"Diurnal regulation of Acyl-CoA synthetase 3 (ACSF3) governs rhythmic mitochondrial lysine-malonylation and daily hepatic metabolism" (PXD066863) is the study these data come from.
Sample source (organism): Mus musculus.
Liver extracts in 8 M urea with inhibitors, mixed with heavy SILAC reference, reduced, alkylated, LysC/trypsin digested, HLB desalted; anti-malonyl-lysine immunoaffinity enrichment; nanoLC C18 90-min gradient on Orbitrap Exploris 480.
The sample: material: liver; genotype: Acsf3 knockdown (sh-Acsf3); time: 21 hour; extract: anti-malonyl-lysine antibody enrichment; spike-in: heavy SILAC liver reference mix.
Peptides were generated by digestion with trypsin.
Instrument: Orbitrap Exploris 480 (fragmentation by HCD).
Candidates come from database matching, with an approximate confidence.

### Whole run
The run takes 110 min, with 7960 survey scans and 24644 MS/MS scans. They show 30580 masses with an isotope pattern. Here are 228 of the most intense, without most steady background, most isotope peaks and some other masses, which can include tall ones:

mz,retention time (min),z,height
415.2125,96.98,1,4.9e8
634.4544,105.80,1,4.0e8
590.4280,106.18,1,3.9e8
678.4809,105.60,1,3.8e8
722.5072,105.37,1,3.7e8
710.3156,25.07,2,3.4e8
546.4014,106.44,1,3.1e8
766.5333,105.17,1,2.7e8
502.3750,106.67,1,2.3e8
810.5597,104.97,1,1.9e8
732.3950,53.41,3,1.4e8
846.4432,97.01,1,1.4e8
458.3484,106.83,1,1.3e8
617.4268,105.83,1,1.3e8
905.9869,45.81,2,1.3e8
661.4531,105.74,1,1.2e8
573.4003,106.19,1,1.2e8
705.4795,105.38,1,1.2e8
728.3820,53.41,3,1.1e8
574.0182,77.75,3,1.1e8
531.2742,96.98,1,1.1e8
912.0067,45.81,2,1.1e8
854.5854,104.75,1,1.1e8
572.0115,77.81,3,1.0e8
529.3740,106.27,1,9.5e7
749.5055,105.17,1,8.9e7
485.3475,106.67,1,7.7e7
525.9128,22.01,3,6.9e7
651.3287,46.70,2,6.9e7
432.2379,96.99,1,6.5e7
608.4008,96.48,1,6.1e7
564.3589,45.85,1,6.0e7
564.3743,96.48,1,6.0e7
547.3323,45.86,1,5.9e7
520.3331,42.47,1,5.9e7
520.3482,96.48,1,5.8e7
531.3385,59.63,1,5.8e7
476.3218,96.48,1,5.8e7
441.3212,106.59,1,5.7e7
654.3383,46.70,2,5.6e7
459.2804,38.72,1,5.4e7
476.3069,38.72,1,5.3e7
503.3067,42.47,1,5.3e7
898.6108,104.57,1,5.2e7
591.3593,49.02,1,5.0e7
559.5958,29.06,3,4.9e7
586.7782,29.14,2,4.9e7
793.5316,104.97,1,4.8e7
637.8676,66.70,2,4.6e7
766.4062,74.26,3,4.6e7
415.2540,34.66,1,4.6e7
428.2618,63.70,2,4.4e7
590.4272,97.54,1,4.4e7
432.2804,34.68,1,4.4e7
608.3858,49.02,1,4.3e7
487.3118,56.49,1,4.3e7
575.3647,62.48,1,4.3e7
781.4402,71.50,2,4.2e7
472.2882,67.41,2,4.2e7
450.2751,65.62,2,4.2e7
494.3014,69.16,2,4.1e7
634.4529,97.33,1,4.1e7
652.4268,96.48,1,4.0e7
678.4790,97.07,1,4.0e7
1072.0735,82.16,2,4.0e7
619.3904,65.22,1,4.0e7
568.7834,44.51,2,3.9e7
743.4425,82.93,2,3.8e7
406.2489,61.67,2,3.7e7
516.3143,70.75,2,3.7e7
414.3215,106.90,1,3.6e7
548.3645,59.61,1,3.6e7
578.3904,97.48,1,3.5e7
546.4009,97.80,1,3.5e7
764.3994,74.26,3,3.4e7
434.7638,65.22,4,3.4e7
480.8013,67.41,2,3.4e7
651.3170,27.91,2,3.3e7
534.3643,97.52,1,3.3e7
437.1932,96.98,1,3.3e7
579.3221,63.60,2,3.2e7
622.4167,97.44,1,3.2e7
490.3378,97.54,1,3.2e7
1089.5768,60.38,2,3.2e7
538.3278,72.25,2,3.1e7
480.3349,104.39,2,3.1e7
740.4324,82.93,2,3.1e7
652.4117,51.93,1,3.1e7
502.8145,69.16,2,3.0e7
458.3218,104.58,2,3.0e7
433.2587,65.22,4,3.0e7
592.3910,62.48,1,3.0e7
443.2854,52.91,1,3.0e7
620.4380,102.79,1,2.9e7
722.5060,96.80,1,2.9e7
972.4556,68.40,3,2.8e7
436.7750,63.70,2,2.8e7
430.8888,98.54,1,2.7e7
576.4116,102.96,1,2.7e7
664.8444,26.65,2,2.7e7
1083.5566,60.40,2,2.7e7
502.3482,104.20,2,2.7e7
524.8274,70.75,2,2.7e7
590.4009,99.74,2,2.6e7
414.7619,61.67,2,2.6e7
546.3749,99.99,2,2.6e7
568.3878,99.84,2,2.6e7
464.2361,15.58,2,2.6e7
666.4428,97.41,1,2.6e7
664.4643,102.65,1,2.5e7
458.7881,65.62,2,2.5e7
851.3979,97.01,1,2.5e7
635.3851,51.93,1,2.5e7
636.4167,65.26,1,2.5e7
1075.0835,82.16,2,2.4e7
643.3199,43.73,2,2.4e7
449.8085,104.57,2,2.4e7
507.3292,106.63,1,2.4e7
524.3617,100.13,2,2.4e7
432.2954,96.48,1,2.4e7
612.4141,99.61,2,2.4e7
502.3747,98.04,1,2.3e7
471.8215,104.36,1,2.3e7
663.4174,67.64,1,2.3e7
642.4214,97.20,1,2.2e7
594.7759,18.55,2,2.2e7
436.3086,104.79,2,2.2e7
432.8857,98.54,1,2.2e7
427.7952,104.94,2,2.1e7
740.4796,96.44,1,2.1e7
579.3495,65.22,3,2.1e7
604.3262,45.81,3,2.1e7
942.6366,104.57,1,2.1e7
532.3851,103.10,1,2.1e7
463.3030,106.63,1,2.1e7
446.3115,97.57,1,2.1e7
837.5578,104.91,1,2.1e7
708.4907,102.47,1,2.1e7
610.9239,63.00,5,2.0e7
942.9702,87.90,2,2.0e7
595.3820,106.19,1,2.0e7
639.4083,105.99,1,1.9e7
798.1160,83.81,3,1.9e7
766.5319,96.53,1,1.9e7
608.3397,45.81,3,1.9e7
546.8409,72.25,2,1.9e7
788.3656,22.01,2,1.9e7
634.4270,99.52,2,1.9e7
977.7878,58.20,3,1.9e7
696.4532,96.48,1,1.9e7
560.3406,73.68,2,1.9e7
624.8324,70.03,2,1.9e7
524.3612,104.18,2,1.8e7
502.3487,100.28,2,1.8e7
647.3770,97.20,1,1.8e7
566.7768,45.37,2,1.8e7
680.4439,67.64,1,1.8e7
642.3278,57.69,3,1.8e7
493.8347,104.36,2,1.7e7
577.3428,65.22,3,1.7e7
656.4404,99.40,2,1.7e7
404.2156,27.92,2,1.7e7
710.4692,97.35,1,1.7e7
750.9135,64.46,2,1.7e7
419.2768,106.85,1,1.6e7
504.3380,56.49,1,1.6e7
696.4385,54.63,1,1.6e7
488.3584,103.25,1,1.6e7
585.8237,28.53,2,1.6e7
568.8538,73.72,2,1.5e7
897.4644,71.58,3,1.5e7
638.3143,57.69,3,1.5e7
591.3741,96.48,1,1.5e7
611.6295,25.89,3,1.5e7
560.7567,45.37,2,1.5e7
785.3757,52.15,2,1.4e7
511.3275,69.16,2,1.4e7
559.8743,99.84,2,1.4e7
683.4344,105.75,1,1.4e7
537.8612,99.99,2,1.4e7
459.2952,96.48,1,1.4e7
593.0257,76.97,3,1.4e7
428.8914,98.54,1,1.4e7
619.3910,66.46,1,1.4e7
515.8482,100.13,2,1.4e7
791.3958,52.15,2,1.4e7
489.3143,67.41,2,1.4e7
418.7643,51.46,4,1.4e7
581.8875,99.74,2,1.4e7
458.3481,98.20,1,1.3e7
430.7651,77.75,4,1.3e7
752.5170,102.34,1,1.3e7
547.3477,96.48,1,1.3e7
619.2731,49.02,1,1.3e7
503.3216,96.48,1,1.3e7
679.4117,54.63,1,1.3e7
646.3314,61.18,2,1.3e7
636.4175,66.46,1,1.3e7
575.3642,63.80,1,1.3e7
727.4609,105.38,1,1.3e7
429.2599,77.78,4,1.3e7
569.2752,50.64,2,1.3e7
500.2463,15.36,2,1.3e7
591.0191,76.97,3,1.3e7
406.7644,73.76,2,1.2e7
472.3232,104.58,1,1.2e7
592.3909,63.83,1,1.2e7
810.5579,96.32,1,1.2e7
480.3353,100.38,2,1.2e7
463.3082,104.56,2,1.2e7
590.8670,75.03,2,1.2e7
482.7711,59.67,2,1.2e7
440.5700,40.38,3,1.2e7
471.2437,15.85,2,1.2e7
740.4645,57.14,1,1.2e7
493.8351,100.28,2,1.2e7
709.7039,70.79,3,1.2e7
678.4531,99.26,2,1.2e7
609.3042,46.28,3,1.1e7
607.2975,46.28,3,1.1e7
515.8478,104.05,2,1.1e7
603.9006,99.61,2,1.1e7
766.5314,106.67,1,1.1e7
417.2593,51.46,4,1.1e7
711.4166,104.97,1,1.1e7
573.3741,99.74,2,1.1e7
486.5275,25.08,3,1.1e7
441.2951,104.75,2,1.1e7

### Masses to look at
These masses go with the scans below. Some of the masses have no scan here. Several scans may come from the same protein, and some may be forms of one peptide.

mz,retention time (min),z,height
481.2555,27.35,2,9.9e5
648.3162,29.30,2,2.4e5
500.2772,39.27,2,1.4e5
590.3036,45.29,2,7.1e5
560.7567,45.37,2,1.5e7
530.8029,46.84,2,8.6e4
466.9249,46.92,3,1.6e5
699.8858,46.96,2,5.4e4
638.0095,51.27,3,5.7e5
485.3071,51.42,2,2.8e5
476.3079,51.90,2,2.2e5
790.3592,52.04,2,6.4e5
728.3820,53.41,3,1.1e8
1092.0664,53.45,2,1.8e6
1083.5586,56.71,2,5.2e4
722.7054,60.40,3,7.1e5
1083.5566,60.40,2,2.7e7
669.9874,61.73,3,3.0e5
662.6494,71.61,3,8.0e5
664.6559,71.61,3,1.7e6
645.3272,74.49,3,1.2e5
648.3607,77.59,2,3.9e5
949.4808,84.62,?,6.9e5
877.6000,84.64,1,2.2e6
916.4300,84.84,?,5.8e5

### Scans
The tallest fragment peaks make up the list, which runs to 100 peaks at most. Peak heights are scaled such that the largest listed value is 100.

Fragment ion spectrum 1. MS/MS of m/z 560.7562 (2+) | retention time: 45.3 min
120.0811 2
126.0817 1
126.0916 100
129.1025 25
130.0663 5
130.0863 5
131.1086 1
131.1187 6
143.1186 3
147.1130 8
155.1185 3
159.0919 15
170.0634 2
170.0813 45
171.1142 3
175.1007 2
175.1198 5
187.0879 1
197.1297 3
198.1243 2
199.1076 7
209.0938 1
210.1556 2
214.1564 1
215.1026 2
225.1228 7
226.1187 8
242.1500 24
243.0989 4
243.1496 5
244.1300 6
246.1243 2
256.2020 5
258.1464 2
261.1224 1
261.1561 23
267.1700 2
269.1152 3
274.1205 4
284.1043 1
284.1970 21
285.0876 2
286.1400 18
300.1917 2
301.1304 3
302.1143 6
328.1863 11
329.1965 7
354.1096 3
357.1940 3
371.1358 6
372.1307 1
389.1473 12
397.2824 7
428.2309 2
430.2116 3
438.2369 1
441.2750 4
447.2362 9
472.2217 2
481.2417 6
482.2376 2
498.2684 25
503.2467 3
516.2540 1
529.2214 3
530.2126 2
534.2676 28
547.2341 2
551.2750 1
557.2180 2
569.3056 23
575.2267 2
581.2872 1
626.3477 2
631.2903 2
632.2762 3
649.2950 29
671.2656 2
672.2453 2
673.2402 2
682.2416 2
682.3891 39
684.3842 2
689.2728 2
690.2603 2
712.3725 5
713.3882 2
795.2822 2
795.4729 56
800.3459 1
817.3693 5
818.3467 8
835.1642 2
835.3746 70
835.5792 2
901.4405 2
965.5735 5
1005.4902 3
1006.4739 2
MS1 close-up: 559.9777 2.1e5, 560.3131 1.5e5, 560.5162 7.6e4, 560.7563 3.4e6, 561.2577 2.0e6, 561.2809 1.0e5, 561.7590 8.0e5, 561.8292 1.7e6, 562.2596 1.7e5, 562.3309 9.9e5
Leading candidate: AK[Malonyl]WDSWNK
Conf.: 99%
From: Acyl-CoA-binding protein (Dbi, P31786)
Ions assigned:
835.3746 → y6
649.2950 → y5
534.2676 → y4
129.1025 → y1-H2O
261.1561 → y2
286.1400 → b2
159.0919 → Imm-W
389.1473 → internal-WDS
447.2362 → y3
147.1130 → y1
818.3467 → y6-NH3
371.1358 → internal-WDS-H2O
244.1300 → y2-NH3
130.0863 → y1-NH3
817.3693 → y6-H2O
430.2116 → y3-NH3
269.1152 → b2-NH3
631.2903 → y5-H2O
472.2217 → b3
575.2267 → internal-WDSW
258.1464 → a2
516.2540 → y4-H2O

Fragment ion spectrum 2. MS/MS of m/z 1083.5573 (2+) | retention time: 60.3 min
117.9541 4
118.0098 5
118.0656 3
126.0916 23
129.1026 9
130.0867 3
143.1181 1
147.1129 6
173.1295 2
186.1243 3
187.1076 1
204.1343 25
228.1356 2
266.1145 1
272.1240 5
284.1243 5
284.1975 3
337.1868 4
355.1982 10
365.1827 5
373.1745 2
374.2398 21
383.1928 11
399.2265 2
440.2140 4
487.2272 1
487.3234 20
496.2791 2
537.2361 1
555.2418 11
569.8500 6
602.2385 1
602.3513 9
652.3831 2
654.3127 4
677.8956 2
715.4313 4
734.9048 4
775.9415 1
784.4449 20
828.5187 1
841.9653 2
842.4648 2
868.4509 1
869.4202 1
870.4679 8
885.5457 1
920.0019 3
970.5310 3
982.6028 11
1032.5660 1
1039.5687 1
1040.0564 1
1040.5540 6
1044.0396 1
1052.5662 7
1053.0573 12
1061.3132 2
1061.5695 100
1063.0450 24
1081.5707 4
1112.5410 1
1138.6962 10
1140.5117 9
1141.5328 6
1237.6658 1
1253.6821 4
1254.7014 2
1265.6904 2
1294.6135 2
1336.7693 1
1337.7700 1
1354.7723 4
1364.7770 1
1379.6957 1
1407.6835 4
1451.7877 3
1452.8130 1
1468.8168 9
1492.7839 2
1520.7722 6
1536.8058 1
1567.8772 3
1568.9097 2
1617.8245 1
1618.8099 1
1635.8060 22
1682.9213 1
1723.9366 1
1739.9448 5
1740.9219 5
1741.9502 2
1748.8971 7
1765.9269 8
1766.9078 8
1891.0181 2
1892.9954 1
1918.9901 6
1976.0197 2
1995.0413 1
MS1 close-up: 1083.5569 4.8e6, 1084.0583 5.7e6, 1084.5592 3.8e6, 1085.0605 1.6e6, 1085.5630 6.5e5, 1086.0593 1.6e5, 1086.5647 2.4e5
Leading candidate: [Gln->pyro-Glu]-QATVGDVNTDRPGLLDLK[Malonyl]GK
Conf.: 99%
From: Acyl-CoA-binding protein (Dbi, P31786)
Ions assigned:
204.1343 → y2
1635.8060 → b16
383.1928 → b4
555.2418 → b6
355.1982 → a4
129.1026 → y1-H2O
1766.9078 → y16-NH3
1748.8971 → b17
1520.7722 → b15
147.1129 → y1
272.1240 → internal-VGD
365.1827 → b4-H2O
284.1243 → b3
654.3127 → b7
1407.6835 → b14
440.2140 → b5
186.1243 → y2-H2O
130.0867 → y1-NH3
284.1975 → internal-GLL
1492.7839 → a15
496.2791 → internal-PGLLD
373.1745 → internal-TVGD
1294.6135 → b13
399.2265 → internal-GLLD
1379.6957 → a14
487.2272 → internal-NTDR
537.2361 → b6-H2O
187.1076 → y2-NH3
266.1145 → b3-H2O

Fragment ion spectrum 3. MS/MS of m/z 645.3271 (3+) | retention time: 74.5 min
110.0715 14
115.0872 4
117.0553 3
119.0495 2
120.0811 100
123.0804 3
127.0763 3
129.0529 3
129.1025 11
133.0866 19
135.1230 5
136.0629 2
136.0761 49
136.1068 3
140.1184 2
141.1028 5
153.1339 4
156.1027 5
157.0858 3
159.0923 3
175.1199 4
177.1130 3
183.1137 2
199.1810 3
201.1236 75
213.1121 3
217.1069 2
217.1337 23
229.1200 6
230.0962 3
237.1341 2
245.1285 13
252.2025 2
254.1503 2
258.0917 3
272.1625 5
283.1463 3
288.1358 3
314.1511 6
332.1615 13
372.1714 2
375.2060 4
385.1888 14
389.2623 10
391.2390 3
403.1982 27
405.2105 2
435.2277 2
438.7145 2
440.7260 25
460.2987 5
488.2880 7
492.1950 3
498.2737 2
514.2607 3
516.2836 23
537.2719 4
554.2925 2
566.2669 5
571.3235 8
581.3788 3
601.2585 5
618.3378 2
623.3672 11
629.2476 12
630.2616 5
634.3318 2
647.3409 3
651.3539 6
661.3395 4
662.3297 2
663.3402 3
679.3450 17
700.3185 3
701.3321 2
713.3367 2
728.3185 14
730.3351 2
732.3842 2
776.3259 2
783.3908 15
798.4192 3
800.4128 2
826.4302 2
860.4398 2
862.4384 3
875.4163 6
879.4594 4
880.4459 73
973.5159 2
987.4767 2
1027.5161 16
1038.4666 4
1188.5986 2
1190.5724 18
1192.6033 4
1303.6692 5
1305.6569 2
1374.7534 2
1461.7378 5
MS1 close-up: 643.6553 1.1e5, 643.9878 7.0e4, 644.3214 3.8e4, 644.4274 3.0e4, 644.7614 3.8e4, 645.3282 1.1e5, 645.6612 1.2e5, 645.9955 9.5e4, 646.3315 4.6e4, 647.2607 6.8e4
Leading candidate: DIPFSAIYFPC[Carbamidomethyl]YAHVK[Label:13C(6)]
Conf.: 99%
From: Electrogenic aspartate/glutamate antiporter SLC25A13, mitochondrial (Slc25a13, Q9QXX4)
Ions assigned:
120.0811 → Imm-F
201.1236 → a2
880.4459 → y7
136.0761 → Imm-Y
403.1982 → internal-PFSA
440.7260 → y7 2+
516.2836 → internal-PFSAI
217.1337 → internal-PF-CO
1190.5724 → y9
679.3450 → y11-NH3 2+
1027.5161 → y8
783.3908 → y6
728.3185 → internal-PC[Carbamidomethyl]YAHV
110.0715 → Imm-H
332.1615 → internal-PFS
245.1285 → internal-PF
623.3672 → y5
389.2623 → y3
229.1200 → b2
314.1511 → internal-PFS-H2O
1303.6692 → y10
272.1625 → internal-SAI
460.2987 → y4
1461.7378 → y12
135.1230 → y1-H2O
153.1339 → y1
258.0917 → internal-PC[Carbamidomethyl]
136.1068 → y1-NH3
514.2607 → y8 2+
230.0962 → internal-PC[Carbamidomethyl]-CO
492.1950 → internal-PC[Carbamidomethyl]YA
252.2025 → y2
237.1341 → internal-HV
435.2277 → internal-SAIY
254.1503 → internal-SAI-H2O

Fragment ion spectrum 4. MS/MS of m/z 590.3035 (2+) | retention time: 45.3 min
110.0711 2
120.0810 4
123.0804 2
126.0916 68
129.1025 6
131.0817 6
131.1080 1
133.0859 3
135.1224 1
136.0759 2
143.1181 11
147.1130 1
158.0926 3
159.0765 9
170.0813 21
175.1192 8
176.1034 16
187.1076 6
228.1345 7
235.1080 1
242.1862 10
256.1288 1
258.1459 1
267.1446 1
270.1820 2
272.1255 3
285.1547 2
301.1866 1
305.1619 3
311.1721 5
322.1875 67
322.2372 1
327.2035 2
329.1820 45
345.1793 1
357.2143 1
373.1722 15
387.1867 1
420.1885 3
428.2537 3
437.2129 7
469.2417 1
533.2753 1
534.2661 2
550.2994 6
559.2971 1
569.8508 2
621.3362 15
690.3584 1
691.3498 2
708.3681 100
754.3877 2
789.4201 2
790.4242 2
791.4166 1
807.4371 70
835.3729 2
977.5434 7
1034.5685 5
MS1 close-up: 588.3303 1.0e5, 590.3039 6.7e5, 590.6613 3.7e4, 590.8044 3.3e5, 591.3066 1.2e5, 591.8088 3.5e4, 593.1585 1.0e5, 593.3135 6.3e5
Leading candidate: TGK[Malonyl]VSAIDFR
Conf.: 99%
From: Electrogenic aspartate/glutamate antiporter SLC25A13, mitochondrial (Slc25a13, Q9QXX4)
Ions assigned:
708.3681 → y6
807.4371 → y7
322.1875 → y2
373.1722 → b3
621.3362 → y5
159.0765 → b2
175.1192 → y1
437.2129 → y3
550.2994 → y4
187.1076 → internal-VS
131.0817 → a2
311.1721 → y5 2+
120.0810 → Imm-F
305.1619 → y2-NH3
420.1885 → y3-NH3
272.1255 → internal-GK[Malonyl]
158.0926 → y1-NH3
790.4242 → y7-H2O 13C
789.4201 → y7-H2O
345.1793 → a3
533.2753 → y4-NH3
258.1459 → internal-VSA
690.3584 → y6-H2O
387.1867 → internal-SAID

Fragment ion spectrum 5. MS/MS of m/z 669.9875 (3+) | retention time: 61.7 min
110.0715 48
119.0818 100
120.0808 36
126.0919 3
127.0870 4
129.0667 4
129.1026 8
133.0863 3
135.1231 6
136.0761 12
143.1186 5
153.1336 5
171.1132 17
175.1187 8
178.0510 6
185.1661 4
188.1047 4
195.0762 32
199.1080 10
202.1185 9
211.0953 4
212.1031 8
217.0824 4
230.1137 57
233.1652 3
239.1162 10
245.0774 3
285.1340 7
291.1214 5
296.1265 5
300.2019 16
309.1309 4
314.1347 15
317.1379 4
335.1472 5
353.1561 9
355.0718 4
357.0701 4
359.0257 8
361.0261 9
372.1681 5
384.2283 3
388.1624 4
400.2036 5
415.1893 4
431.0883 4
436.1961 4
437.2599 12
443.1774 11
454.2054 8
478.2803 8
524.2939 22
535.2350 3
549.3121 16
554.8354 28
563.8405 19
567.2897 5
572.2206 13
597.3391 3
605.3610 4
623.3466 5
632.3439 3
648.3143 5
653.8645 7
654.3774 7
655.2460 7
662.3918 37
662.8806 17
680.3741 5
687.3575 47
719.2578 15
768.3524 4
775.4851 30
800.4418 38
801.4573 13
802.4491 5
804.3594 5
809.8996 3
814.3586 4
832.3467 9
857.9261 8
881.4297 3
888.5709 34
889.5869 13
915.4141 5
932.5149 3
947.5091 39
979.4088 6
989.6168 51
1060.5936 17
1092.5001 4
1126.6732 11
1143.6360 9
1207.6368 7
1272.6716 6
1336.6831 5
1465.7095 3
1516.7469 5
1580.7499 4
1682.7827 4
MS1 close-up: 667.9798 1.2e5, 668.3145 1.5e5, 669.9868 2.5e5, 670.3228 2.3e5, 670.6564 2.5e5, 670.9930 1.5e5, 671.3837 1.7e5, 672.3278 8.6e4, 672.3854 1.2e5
Leading candidate: TQPTDEEM[Oxidation]LFIYSHFK[Label:13C(6)]
Conf.: 99%
From: Acyl-CoA-binding protein (Dbi, P31786)
Ions assigned:
230.1137 → b2
110.0715 → Imm-H
687.3575 → y5
947.5091 → y7
800.4418 → y6
120.0808 → Imm-F
524.2939 → y4
1060.5936 → y8
300.2019 → y2
719.2578 → internal-PTDEEM[Oxidation]
314.1347 → internal-PTD
572.2206 → internal-PTDEE
136.0761 → Imm-Y
437.2599 → y3
443.1774 → internal-PTDE
1143.6360 → y9-CH4SO
202.1185 → a2
212.1031 → b2-H2O
1207.6368 → y9
135.1231 → y1-H2O
1272.6716 → y10-CH4SO
372.1681 → internal-SHF
153.1336 → y1
1516.7469 → y12-CH4SO
1336.6831 → y10
296.1265 → internal-PTD-H2O
388.1624 → internal-YSH
1580.7499 → y12
535.2350 → internal-YSHF
1465.7095 → y11

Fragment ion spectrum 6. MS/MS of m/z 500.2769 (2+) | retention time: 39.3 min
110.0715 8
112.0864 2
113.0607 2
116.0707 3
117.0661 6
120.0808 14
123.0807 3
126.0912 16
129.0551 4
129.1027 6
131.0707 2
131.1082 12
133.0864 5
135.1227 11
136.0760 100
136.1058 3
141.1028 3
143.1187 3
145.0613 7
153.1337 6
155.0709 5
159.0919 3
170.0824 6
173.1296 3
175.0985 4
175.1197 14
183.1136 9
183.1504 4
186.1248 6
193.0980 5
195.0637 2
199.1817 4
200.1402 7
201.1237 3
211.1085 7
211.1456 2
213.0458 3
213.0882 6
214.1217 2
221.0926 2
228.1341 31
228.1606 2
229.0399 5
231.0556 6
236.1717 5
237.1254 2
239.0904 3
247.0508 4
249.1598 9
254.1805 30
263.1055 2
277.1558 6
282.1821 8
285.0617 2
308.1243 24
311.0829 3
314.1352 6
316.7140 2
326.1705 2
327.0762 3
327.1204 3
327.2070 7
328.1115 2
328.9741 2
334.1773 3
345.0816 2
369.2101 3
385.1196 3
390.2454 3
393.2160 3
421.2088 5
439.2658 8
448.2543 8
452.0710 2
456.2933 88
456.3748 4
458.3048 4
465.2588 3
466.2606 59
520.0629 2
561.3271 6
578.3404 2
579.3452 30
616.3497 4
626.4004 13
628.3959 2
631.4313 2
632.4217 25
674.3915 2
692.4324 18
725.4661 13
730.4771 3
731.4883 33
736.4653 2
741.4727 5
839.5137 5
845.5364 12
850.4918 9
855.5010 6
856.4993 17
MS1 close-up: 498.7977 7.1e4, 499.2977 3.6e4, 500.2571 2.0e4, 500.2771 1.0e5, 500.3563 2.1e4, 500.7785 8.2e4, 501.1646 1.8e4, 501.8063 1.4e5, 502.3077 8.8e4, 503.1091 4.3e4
Leading candidate: SGYLLPDTK[Label:13C(6)]
Conf.: 99%
From: Endoplasmin (Hsp90b1, P08113)
Ions assigned:
136.0760 → Imm-Y
466.2606 → y4
579.3452 → y5
254.1805 → y2
308.1243 → b3
692.4324 → y6
135.1227 → y1-H2O
448.2543 → y4-H2O
145.0613 → b2
561.3271 → y5-H2O
314.1352 → internal-PDT
855.5010 → y7
117.0661 → a2
153.1337 → y1
236.1717 → y2-H2O
421.2088 → b4
136.1058 → y1-NH3
369.2101 → y3
334.1773 → internal-GYL
393.2160 → a4
326.1705 → internal-LPD

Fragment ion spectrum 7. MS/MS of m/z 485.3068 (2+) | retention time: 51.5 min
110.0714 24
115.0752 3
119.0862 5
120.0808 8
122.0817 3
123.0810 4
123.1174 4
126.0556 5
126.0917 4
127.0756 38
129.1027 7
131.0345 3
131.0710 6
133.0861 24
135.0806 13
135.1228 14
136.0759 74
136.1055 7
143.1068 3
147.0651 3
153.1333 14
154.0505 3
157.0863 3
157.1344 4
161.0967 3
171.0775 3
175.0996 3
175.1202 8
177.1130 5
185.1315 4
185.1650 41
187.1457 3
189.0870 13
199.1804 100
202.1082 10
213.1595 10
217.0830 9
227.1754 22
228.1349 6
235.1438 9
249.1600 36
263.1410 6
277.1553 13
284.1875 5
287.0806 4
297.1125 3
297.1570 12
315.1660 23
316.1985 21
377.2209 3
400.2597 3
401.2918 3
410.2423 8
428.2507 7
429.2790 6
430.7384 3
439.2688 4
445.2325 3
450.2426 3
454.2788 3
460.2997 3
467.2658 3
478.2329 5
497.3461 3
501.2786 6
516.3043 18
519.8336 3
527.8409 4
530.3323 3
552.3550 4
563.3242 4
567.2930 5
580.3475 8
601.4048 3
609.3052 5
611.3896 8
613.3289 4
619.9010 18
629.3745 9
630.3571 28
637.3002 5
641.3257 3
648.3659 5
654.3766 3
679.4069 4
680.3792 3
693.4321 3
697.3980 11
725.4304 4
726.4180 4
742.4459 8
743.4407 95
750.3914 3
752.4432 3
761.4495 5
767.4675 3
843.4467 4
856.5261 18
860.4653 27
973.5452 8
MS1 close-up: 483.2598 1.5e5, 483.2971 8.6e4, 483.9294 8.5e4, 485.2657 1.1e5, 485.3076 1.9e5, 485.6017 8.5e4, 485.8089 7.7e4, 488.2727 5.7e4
Leading candidate: LIINSLYK[Label:13C(6)]
Conf.: 99%
From: Endoplasmin (Hsp90b1, P08113)
Ions assigned:
199.1804 → a2
743.4407 → y6
136.0759 → Imm-Y
630.3571 → y5
315.1660 → internal-INS
227.1754 → b2
316.1985 → y2
856.5261 → y7
135.1228 → y1-H2O
153.1333 → y1
297.1570 → internal-INS-H2O
428.2507 → internal-IINS
136.1055 → y1-NH3
429.2790 → y3
478.2329 → internal-NSLY
613.3289 → y5-NH3
725.4304 → y6-H2O
726.4180 → y6-NH3

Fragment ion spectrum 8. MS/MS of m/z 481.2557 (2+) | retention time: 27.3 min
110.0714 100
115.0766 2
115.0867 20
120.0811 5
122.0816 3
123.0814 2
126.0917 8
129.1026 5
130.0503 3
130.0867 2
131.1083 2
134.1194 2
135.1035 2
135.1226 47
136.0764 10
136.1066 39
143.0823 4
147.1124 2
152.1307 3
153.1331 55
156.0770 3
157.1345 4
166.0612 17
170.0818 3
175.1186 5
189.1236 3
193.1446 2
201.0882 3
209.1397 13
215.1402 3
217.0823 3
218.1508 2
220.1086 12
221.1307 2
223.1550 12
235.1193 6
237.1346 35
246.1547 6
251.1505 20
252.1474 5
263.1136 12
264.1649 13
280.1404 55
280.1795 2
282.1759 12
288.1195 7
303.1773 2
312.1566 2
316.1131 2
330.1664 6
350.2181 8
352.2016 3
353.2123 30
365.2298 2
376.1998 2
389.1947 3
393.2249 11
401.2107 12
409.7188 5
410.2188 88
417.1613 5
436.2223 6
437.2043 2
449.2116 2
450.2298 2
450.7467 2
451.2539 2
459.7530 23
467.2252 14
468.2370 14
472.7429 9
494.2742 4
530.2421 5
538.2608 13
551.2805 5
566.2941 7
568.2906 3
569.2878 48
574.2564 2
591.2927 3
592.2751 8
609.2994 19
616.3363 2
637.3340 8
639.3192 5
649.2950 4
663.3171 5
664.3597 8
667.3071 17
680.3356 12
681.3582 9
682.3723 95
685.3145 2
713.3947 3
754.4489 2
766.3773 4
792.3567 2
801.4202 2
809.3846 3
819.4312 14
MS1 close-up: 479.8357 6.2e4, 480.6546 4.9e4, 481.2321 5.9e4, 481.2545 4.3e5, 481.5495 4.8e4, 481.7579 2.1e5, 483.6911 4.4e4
Leading candidate: none found

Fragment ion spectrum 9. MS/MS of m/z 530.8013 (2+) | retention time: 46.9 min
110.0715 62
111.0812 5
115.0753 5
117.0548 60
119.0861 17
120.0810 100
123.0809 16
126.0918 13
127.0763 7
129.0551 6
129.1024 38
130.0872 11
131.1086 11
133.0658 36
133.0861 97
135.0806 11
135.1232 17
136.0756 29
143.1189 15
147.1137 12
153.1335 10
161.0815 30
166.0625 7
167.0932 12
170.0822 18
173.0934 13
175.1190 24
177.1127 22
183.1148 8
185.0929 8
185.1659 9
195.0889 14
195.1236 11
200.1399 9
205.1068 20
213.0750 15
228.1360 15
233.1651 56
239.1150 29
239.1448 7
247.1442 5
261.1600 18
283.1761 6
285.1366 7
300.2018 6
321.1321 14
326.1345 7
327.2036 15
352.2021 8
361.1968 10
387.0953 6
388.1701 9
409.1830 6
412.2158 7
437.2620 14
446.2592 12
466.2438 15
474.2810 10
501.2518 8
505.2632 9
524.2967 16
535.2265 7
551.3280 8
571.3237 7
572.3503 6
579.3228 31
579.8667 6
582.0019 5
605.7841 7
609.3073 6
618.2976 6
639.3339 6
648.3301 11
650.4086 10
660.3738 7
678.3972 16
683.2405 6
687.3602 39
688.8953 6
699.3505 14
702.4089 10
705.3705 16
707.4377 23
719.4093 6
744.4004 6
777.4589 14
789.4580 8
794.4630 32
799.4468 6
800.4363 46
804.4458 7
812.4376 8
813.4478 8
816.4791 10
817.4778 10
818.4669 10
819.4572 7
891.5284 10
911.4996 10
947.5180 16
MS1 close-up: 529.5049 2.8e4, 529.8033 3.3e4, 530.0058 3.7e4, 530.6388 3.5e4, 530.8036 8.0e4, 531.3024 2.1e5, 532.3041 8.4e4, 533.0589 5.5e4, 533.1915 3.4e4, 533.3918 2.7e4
Compared with scan 5, the neutral mass is about 947.35 Da lighter. Recurring here: scan 5's y1, y2, y3, y4, y5, y6 and y7.
Leading candidate: LFIYSHFK[Label:13C(6)]
Conf.: 95%
From: Acyl-CoA-binding protein (Dbi, P31786)
Ions assigned:
120.0810 → Imm-F
110.0715 → Imm-H
233.1651 → a2
800.4363 → y6
687.3602 → y5
136.0756 → Imm-Y
261.1600 → b2
135.1232 → y1-H2O
947.5180 → y7
524.2967 → y4
437.2620 → y3
153.1335 → y1
300.2018 → y2
283.1761 → y2-NH3

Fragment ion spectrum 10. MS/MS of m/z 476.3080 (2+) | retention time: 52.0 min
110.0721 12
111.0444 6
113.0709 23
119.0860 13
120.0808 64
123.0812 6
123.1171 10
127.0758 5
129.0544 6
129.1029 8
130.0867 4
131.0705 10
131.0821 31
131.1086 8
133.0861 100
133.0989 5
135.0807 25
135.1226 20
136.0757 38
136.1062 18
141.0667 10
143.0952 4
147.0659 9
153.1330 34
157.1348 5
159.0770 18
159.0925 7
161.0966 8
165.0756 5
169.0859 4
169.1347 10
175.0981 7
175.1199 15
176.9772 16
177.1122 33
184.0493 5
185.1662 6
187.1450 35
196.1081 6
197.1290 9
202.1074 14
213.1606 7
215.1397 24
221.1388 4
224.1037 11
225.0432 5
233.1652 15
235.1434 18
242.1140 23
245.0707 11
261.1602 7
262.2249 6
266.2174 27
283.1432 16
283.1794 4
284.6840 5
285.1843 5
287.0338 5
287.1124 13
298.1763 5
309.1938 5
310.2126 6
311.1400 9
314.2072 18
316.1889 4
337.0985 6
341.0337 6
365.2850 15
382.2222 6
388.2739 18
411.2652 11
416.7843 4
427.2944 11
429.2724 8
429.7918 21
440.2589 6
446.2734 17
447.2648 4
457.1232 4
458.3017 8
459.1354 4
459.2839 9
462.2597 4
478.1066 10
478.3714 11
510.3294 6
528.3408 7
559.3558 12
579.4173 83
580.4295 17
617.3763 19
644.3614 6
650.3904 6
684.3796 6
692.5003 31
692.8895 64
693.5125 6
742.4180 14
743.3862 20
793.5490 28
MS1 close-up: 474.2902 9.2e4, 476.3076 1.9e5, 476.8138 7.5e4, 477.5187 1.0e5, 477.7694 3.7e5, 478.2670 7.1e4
Leading candidate: GTTITLVLK[Label:13C(6)]
Conf.: 90%
From: Endoplasmin (Hsp90b1, P08113)
Ions assigned:
579.4173 → y5
153.1330 → y1
692.5003 → y6
131.0821 → a2
793.5490 → y7
266.2174 → y2
242.1140 → b3-H2O
135.1226 → y1-H2O
314.2072 → internal-TLV
388.2739 → y7-H2O 2+
159.0770 → b2
136.1062 → y1-NH3
365.2850 → y3
478.3714 → y4
427.2944 → internal-ITLV
141.0667 → b2-H2O
429.2724 → internal-TITL
298.1763 → internal-TTI-H2O
316.1889 → internal-TTI

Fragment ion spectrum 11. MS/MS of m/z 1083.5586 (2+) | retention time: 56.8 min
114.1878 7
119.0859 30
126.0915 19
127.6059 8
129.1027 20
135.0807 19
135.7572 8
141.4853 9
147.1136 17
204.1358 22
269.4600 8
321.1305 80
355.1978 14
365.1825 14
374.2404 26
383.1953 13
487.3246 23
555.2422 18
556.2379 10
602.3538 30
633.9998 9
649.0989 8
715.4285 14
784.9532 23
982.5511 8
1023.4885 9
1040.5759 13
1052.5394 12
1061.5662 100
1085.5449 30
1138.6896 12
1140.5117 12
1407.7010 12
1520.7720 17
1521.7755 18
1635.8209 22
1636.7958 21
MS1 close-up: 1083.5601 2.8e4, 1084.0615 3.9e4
The same precursor as scan 2, but 3 min earlier. Shared peaks include scan 2's b4, b6, b14, b15, b16, y1 and y2.
Leading candidate: [Gln->pyro-Glu]-QATVGDVNTDRPGLLDLK[Malonyl]GK
Conf.: 90%
From: Acyl-CoA-binding protein (Dbi, P31786)
Ions assigned:
1635.8209 → b16
204.1358 → y2
129.1027 → y1-H2O
1521.7755 → b15 13C
555.2422 → b6
1520.7720 → b15
147.1136 → y1
365.1825 → b4-H2O
355.1978 → a4
383.1953 → b4
1407.7010 → b14
1140.5117 → b11

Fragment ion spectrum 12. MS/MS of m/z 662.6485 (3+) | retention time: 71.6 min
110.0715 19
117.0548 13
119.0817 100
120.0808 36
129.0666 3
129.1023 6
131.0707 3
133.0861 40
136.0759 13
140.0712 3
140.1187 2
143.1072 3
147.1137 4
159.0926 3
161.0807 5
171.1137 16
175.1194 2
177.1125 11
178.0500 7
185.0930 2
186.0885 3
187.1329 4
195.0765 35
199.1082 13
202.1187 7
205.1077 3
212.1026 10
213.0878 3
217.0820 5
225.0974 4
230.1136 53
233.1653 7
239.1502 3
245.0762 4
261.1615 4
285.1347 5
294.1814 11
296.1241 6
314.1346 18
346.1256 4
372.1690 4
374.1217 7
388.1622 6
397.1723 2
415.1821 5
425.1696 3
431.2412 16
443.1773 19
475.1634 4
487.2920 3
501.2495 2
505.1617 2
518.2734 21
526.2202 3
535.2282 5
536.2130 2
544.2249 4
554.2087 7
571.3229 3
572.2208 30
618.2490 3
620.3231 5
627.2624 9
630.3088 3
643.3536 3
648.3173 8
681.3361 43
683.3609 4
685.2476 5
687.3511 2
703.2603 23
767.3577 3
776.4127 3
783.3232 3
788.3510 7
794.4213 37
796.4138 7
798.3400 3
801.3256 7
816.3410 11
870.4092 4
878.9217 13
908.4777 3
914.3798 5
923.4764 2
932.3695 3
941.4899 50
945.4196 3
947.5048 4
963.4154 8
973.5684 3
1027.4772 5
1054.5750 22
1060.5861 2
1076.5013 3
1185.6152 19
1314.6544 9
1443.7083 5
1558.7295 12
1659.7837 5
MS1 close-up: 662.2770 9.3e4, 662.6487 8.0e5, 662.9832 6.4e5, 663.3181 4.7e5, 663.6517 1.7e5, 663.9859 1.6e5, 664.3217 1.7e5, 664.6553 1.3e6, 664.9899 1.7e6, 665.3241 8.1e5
Against scan 5, this peptide measures about 22.02 Da lighter. Shared peaks include scan 5's b2. Moved by the same mass: that scan's y9 to 1185.6152, y10 to 1314.6544, y11 to 1443.7083, y12 to 1558.7295.
Leading candidate: TQPTDEEMLFIYSHFK
Conf.: 99%
From: Acyl-CoA-binding protein (Dbi, P31786)
Ions assigned:
230.1136 → b2
941.4899 → y7
681.3361 → y5
794.4213 → y6
120.0808 → Imm-F
572.2208 → internal-PTDEE
703.2603 → internal-PTDEEM
1054.5750 → y8
518.2734 → y4
443.1773 → internal-PTDE
110.0715 → Imm-H
1185.6152 → y9
314.1346 → internal-PTD
171.1137 → internal-PT-CO
431.2412 → y3
199.1082 → internal-PT
878.9217 → y14 2+
136.0759 → Imm-Y
1558.7295 → y12
294.1814 → y2
212.1026 → b2-H2O
1314.6544 → y10
202.1187 → a2
233.1653 → internal-LF-CO
374.1217 → internal-DEE
801.3256 → b7
296.1241 → internal-PTD-H2O
388.1622 → internal-YSH
129.1023 → y1-H2O
1659.7837 → y13
285.1347 → internal-HF
1443.7083 → y11
535.2282 → internal-YSHF
217.0820 → internal-TD
225.0974 → internal-SH
245.0762 → internal-DE
870.4092 → y14-NH3 2+
372.1690 → internal-SHF
346.1256 → internal-TDE
147.1137 → y1
261.1615 → internal-LF
932.3695 → b8
526.2202 → b5-NH3
783.3232 → b7-H2O
213.0878 → b2-NH3
776.4127 → y6-H2O
501.2495 → y4-NH3
505.1617 → internal-DEEM
923.4764 → y7-H2O

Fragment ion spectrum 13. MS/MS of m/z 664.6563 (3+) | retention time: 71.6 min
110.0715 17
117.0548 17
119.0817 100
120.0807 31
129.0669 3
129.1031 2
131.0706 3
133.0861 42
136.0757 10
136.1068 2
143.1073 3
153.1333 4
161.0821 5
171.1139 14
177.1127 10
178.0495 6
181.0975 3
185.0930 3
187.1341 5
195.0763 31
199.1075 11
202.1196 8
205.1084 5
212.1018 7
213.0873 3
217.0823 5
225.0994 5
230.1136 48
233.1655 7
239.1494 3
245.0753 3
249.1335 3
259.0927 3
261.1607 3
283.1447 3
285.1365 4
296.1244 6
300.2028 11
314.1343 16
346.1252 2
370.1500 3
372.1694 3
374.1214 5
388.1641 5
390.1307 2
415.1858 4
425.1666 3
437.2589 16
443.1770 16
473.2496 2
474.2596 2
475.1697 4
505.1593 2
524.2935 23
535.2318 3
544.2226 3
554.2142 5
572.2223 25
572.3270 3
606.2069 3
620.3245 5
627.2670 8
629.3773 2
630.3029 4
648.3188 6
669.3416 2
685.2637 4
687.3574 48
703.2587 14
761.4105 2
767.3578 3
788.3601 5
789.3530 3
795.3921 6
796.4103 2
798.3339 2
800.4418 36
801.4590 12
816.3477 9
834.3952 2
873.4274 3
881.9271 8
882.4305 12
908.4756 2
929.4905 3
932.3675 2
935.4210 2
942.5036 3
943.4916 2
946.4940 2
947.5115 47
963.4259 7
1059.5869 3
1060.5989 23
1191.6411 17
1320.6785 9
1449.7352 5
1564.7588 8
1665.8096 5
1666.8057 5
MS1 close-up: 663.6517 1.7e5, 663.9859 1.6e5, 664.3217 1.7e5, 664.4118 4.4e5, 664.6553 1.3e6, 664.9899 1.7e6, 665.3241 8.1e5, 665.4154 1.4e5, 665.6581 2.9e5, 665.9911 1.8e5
Relative to scan 12, the neutral mass is about 6.02 Da heavier. Recurring here: scan 12's b2 and b8. Moved by the same mass: scan 12's y1 to 153.1333, y2 to 300.2028, y3 to 437.2589, y4 to 524.2935, y5 to 687.3574.
Leading candidate: TQPTDEEMLFIYSHFK[Label:13C(6)]
Conf.: 99%
From: Acyl-CoA-binding protein (Dbi, P31786)
Ions assigned:
687.3574 → y5
230.1136 → b2
947.5115 → y7
800.4418 → y6
120.0807 → Imm-F
572.2223 → internal-PTDEE
524.2935 → y4
1060.5989 → y8
110.0715 → Imm-H
1191.6411 → y9
314.1343 → internal-PTD
437.2589 → y3
443.1770 → internal-PTDE
171.1139 → internal-PT-CO
703.2587 → internal-PTDEEM
882.4305 → y14 2+ 13C
300.2028 → y2
199.1075 → internal-PT
136.0757 → Imm-Y
1320.6785 → y10
881.9271 → y14 2+
202.1196 → a2
1564.7588 → y12
212.1018 → b2-H2O
233.1655 → internal-LF-CO
296.1244 → internal-PTD-H2O
374.1214 → internal-DEE
1666.8057 → y13 13C
388.1641 → internal-YSH
217.0823 → internal-TD
1665.8096 → y13
1449.7352 → y11
225.0994 → internal-SH
285.1365 → internal-HF
475.1697 → internal-TDEE
153.1333 → y1
535.2318 → internal-YSHF
213.0873 → b2-NH3
370.1500 → internal-YSH-H2O
372.1694 → internal-SHF
929.4905 → y7-H2O
181.0975 → internal-PT-H2O
245.0753 → internal-DE
259.0927 → internal-EE
261.1607 → internal-LF
390.1307 → internal-EEM
474.2596 → y7 2+
136.1068 → y1-NH3
932.3675 → b8
505.1593 → internal-DEEM
346.1252 → internal-TDE
669.3416 → y5-H2O

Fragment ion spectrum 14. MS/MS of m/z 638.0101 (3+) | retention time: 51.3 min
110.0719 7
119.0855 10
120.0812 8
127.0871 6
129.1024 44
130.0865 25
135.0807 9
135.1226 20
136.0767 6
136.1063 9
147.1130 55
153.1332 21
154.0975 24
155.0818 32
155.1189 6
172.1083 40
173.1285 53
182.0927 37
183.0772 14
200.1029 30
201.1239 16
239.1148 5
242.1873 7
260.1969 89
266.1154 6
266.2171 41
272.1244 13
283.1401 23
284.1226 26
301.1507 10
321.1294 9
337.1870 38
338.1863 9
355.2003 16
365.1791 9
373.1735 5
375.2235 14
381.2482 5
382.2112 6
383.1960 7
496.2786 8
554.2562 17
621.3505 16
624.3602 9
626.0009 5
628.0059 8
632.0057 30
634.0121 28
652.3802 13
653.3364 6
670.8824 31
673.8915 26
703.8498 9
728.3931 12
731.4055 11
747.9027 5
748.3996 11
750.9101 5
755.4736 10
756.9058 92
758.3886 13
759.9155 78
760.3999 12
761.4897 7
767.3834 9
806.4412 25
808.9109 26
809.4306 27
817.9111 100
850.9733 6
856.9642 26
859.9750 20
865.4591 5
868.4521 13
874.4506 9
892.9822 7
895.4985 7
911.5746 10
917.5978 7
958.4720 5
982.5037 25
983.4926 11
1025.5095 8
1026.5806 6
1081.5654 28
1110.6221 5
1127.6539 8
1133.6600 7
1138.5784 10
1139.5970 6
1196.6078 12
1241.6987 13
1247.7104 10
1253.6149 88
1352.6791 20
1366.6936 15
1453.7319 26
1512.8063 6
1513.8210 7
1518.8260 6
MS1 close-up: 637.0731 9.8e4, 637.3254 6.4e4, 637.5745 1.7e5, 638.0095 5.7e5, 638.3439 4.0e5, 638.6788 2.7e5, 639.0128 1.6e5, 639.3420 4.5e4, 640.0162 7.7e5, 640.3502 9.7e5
Leading candidate: QATVGDVNTDRPGLLDLK
Conf.: 99%
From: Acyl-CoA-binding protein (Dbi, P31786)
Ions assigned:
817.9111 → b16-H2O 2+
756.9058 → y14 2+
260.1969 → y2
147.1130 → y1
173.1285 → internal-TV-CO
129.1024 → y1-H2O
172.1083 → a2
182.0927 → b2-H2O
155.0818 → internal-PG
670.8824 → y12 2+
200.1029 → b2
632.0057 → precursor-H2O 3+
856.9642 → y16 2+
284.1226 → b3-NH3
806.4412 → y15 2+
130.0865 → y1-NH3
283.1401 → b3-H2O
554.2562 → b6-H2O
201.1239 → internal-TV
621.3505 → y11 2+
183.0772 → b2-NH3
375.2235 → y3
272.1244 → internal-VGD
1241.6987 → y11
760.3999 → b15-H2O 2+
728.3931 → y13 2+
748.3996 → y14-NH3 2+
911.5746 → y8
301.1507 → b3
755.4736 → y7
703.8498 → b14-H2O 2+
874.4506 → b17-H2O 2+
1127.6539 → y10
496.2786 → internal-PGLLD
242.1873 → y2-H2O
1513.8210 → y14 13C
383.1960 → b4-NH3
1512.8063 → y14
653.3364 → b7-H2O
382.2112 → b4-H2O
127.0871 → internal-PG-CO
1026.5806 → y9
747.9027 → y14-H2O 2+
373.1735 → internal-TVGD
381.2482 → internal-PGLL
1110.6221 → y10-NH3

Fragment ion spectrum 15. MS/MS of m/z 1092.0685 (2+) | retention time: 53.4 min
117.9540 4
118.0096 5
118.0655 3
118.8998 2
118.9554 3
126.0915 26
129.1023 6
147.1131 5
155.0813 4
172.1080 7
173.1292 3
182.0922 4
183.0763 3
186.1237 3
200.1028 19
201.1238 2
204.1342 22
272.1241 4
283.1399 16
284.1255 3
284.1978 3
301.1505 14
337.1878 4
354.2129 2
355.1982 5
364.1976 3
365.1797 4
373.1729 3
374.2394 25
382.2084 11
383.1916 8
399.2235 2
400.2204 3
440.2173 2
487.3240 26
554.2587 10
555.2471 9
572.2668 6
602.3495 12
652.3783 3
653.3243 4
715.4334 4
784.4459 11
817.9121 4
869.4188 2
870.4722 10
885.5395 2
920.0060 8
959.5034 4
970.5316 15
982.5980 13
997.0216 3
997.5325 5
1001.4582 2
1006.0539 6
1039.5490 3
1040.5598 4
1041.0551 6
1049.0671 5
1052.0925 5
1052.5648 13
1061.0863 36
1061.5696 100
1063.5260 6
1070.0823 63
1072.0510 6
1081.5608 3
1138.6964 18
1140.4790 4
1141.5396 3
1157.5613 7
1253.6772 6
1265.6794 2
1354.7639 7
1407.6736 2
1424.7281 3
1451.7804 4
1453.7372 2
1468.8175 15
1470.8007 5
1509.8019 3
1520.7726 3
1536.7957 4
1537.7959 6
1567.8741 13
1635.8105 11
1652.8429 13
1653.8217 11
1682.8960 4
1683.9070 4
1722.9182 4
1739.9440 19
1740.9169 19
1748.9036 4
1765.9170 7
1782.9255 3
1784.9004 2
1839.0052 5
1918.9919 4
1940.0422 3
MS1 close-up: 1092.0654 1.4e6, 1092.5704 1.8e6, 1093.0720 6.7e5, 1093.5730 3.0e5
Against scan 11, this peptide measures about 17.02 Da heavier. Shared peaks include scan 11's y1 and y2. Moved by the same mass: scan 11's b4 to 400.2204, b6 to 572.2668, b14 to 1424.7281, b15 to 1537.7959, b16 to 1652.8429.
Leading candidate: QATVGDVNTDRPGLLDLK[Malonyl]GK
Conf.: 99%
From: Acyl-CoA-binding protein (Dbi, P31786)
Ions assigned:
204.1342 → y2
200.1028 → b2
283.1399 → b3-H2O
301.1505 → b3
1652.8429 → b16
1635.8105 → b16-NH3
382.2084 → b4-H2O
554.2587 → b6-H2O
555.2471 → b6-NH3
383.1916 → b4-NH3
172.1080 → a2
1765.9170 → b17
1157.5613 → b11
1537.7959 → b15
129.1023 → y1-H2O
572.2668 → b6
147.1131 → y1
653.3243 → b7-H2O
1748.9036 → b17-NH3
182.0922 → b2-H2O
817.9121 → b16-H2O 2+
272.1241 → internal-VGD
1520.7726 → b15-NH3
400.2204 → b4
373.1729 → internal-TVGD
284.1255 → b3-NH3
186.1237 → y2-H2O
183.0763 → b2-NH3
1424.7281 → b14
1509.8019 → a15
284.1978 → internal-GLL
440.2173 → b5-NH3
1407.6736 → b14-NH3
399.2235 → internal-GLLD
1001.4582 → b10

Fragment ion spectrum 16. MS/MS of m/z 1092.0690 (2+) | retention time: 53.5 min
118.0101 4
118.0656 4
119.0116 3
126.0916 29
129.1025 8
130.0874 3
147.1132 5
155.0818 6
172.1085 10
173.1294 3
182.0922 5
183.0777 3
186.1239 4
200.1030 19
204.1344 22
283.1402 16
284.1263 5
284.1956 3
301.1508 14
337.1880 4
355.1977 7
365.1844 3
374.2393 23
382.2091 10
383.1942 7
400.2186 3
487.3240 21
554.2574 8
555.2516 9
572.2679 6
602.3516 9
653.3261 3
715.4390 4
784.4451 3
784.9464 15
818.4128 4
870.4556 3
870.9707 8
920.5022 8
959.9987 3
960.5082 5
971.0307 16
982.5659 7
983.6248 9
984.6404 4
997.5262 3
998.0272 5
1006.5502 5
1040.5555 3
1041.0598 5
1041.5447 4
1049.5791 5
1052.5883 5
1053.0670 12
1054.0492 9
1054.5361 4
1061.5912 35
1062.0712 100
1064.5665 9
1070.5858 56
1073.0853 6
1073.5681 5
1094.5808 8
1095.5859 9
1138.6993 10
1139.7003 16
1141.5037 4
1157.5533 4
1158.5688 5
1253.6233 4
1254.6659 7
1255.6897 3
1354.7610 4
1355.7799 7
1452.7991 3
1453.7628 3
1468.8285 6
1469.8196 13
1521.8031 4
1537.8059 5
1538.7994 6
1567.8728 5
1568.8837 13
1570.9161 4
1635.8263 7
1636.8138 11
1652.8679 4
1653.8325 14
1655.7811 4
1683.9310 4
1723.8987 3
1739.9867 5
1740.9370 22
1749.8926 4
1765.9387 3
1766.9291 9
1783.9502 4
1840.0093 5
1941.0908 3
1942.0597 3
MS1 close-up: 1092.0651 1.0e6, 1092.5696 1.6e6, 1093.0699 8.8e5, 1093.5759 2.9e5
Same precursor as scan 15 and at about the same time. The peaks in common include scan 15's b2, b3, b4, b6, b11, b15, y1 and y2.
Leading candidate: QATVGDVNTDRPGLLDLK[Malonyl]GK
Conf.: 90%
From: Acyl-CoA-binding protein (Dbi, P31786)
Ions assigned:
204.1344 → y2
200.1030 → b2
283.1402 → b3-H2O
301.1508 → b3
172.1085 → a2
382.2091 → b4-H2O
554.2574 → b6-H2O
129.1025 → y1-H2O
383.1942 → b4-NH3
1538.7994 → b15 13C
572.2679 → b6
182.0922 → b2-H2O
1537.8059 → b15
147.1132 → y1
284.1263 → b3-NH3
1157.5533 → b11
818.4128 → b16-NH3 2+
186.1239 → y2-H2O
183.0777 → b2-NH3
400.2186 → b4
653.3261 → b7-H2O
130.0874 → y1-NH3

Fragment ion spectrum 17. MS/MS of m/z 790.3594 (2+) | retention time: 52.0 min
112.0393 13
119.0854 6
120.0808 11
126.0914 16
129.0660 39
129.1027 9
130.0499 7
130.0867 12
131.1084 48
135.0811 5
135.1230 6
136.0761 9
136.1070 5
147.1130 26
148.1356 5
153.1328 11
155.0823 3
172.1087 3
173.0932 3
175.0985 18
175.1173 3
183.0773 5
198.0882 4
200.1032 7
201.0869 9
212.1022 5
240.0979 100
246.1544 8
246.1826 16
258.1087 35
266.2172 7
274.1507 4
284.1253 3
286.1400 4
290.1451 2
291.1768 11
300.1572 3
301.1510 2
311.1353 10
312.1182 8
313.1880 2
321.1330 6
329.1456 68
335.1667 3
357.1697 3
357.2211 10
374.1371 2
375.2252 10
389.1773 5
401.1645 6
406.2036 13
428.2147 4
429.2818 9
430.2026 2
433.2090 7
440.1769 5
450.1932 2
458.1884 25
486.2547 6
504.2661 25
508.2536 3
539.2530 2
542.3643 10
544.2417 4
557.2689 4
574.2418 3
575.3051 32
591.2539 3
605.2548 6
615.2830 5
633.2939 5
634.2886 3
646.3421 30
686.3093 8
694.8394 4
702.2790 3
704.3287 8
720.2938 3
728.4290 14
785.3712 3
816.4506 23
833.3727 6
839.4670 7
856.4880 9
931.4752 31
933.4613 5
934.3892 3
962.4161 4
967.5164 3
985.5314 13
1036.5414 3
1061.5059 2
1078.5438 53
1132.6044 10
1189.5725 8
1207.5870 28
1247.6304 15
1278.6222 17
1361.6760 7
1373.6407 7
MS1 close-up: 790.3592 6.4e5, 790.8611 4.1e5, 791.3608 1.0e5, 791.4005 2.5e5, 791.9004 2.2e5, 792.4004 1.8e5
Leading candidate: [Acetyl]-SQAEFDK[Malonyl]AAEEVK
Conf.: 99%
From: Acyl-CoA-binding protein (Dbi, P31786)
Ions assigned:
240.0979 → b2-H2O
329.1456 → b3
258.1087 → b2
575.3051 → y5
646.3421 → y6
147.1130 → y1
504.2661 → y4
458.1884 → b4
246.1826 → y2
130.0867 → y1-NH3
120.0808 → Imm-F
375.2252 → y3
311.1353 → b3-H2O
129.1027 → y1-H2O
312.1182 → b3-NH3
130.0499 → b1
401.1645 → internal-DK[Malonyl]A
605.2548 → b5
486.2547 → y4-H2O
440.1769 → b4-H2O
702.2790 → b6-H2O
934.3892 → b7
301.1510 → a3

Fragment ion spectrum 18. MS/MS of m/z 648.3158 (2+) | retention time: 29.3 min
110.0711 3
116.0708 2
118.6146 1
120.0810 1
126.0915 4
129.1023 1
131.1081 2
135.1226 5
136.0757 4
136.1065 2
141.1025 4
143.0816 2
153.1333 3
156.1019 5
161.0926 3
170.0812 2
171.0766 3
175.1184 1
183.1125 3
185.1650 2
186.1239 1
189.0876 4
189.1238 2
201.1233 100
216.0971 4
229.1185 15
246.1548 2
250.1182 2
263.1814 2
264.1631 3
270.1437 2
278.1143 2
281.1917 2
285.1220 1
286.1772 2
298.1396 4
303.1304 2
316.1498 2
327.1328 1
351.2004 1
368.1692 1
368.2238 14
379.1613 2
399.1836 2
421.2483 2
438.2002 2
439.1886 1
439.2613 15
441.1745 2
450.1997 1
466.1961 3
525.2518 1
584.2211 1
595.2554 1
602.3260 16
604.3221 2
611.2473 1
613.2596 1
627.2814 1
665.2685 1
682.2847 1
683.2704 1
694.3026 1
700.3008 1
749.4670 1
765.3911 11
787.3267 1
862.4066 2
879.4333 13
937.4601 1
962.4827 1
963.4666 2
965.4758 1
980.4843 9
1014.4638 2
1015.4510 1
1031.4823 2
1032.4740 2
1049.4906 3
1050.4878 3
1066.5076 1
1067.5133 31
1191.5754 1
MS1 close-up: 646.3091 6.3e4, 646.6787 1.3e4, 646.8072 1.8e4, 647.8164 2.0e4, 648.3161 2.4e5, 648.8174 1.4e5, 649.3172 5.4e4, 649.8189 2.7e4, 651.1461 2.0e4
Leading candidate: DISTNYYASQK[Label:13C(6)]
Conf.: 99%
From: Endoplasmin (Hsp90b1, P08113)
Ions assigned:
201.1233 → a2
1067.5133 → y9
602.3260 → y5
229.1185 → b2
439.2613 → y4
368.2238 → y3
879.4333 → y7
765.3911 → y6
980.4843 → y8
135.1226 → y1-H2O
298.1396 → b3-H2O
136.0757 → Imm-Y
189.0876 → internal-ST
216.0971 → internal-TN
466.1961 → internal-STNY
153.1333 → y1
1050.4878 → y9-NH3
264.1631 → y2-NH3
171.0766 → internal-ST-H2O
161.0926 → internal-ST-CO
316.1498 → b3
303.1304 → internal-STN
136.1065 → y1-NH3
281.1917 → y2
862.4066 → y7-NH3
441.1745 → internal-NYY
421.2483 → y4-H2O
278.1143 → internal-NY
399.1836 → b4-H2O
379.1613 → internal-TNY
250.1182 → internal-NY-CO
263.1814 → y2-H2O
525.2518 → y9-H2O 2+
694.3026 → b6
351.2004 → y3-NH3
285.1220 → internal-STN-H2O
450.1997 → internal-YASQ
327.1328 → internal-YY

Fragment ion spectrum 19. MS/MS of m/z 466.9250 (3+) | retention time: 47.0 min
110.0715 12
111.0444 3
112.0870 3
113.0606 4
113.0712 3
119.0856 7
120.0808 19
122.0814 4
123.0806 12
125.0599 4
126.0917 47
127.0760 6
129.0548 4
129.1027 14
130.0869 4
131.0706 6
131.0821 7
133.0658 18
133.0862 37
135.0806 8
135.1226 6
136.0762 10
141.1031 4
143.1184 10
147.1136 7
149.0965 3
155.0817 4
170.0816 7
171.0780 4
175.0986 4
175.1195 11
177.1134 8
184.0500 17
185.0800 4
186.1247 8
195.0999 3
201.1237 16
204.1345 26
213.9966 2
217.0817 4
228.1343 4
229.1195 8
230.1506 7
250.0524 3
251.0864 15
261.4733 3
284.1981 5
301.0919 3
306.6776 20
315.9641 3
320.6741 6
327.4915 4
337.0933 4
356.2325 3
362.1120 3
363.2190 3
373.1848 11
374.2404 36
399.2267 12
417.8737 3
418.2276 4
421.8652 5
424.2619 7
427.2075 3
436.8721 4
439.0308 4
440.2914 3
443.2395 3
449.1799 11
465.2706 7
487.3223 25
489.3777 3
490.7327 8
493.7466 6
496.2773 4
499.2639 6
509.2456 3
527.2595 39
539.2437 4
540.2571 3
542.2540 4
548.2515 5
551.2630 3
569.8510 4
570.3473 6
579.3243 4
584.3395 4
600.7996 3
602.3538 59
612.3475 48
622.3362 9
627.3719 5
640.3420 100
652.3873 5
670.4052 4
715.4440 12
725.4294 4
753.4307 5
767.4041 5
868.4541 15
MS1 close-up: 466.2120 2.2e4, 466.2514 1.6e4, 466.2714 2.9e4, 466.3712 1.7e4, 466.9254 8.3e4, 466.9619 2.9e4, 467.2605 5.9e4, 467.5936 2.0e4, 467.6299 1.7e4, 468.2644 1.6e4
Compared with scan 15, the neutral mass is about 784.37 Da lighter. The peaks in common include scan 15's y1 and y2. Moved by the same mass: scan 15's b10 to 217.0817 (b2 here), b11 to 373.1848 (b3 here), b15 to 753.4307 (b7 here), b16 to 868.4541 (b8 here).
Leading candidate: TDRPGLLDLK[Malonyl]GK
Conf.: 90%
From: Acyl-CoA-binding protein (Dbi, P31786)
Ions assigned:
640.3420 → b6
612.3475 → a6
527.2595 → b5
204.1345 → y2
868.4541 → b8
129.1027 → y1-H2O
399.2267 → internal-GLLD
373.1848 → b3
622.3362 → b6-H2O
186.1247 → y2-H2O
465.2706 → y8 2+
147.1136 → y1
320.6741 → b6 2+
499.2639 → a5
753.4307 → b7
284.1981 → internal-GLL
725.4294 → a7
217.0817 → b2
130.0869 → y1-NH3
418.2276 → y3
496.2773 → internal-PGLLD
509.2456 → b5-H2O
112.0870 → Imm-R-NH3

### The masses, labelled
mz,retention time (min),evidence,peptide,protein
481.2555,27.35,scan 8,no label,-
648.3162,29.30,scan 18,DISTNYYASQK[Label:13C(6)],Hsp90b1
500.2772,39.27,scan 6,SGYLLPDTK[Label:13C(6)],Hsp90b1
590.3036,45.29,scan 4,TGK[Malonyl]VSAIDFR,Slc25a13
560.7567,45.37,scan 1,AK[Malonyl]WDSWNK,Dbi
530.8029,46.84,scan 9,LFIYSHFK[Label:13C(6)],Dbi
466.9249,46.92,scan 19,TDRPGLLDLK[Malonyl]GK,Dbi
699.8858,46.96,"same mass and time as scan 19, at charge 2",TDRPGLLDLK[Malonyl]GK,Dbi
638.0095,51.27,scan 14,QATVGDVNTDRPGLLDLK,Dbi
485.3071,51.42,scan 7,LIINSLYK[Label:13C(6)],Hsp90b1
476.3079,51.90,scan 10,GTTITLVLK[Label:13C(6)],Hsp90b1
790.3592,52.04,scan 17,[Acetyl]-SQAEFDK[Malonyl]AAEEVK,Dbi
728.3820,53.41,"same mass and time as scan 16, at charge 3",QATVGDVNTDRPGLLDLK[Malonyl]GK,Dbi
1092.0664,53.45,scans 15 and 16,QATVGDVNTDRPGLLDLK[Malonyl]GK,Dbi
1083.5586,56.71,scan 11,[Gln->pyro-Glu]-QATVGDVNTDRPGLLDLK[Malonyl]GK,Dbi
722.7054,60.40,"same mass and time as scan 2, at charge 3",[Gln->pyro-Glu]-QATVGDVNTDRPGLLDLK[Malonyl]GK,Dbi
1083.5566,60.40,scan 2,[Gln->pyro-Glu]-QATVGDVNTDRPGLLDLK[Malonyl]GK,Dbi
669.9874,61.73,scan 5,TQPTDEEM[Oxidation]LFIYSHFK[Label:13C(6)],Dbi
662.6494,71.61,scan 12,TQPTDEEMLFIYSHFK,Dbi
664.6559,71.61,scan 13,TQPTDEEMLFIYSHFK[Label:13C(6)],Dbi
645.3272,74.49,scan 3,DIPFSAIYFPC[Carbamidomethyl]YAHVK[Label:13C(6)],Slc25a13
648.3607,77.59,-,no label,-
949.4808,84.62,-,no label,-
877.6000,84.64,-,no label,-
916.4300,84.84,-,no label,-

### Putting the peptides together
- Scans 1, 2, 5, 9, 11, 12, 13, 14, 15, 16, 17 and 19: 7 peptides of Acyl-CoA-binding protein (Dbi, P31786). These scans cover residues 2-14 and 18-61 of its 87 residues.
- Scans 3 and 4: 2 peptides of Electrogenic aspartate/glutamate antiporter SLC25A13, mitochondrial (Slc25a13, Q9QXX4). These scans cover residues 175-184 and 494-509 of its 676 residues.
- Scans 6, 7, 10 and 18: 4 peptides of Endoplasmin (Hsp90b1, P08113). These scans cover residues 88-95, 244-252, 672-682 and 725-733 of its 802 residues.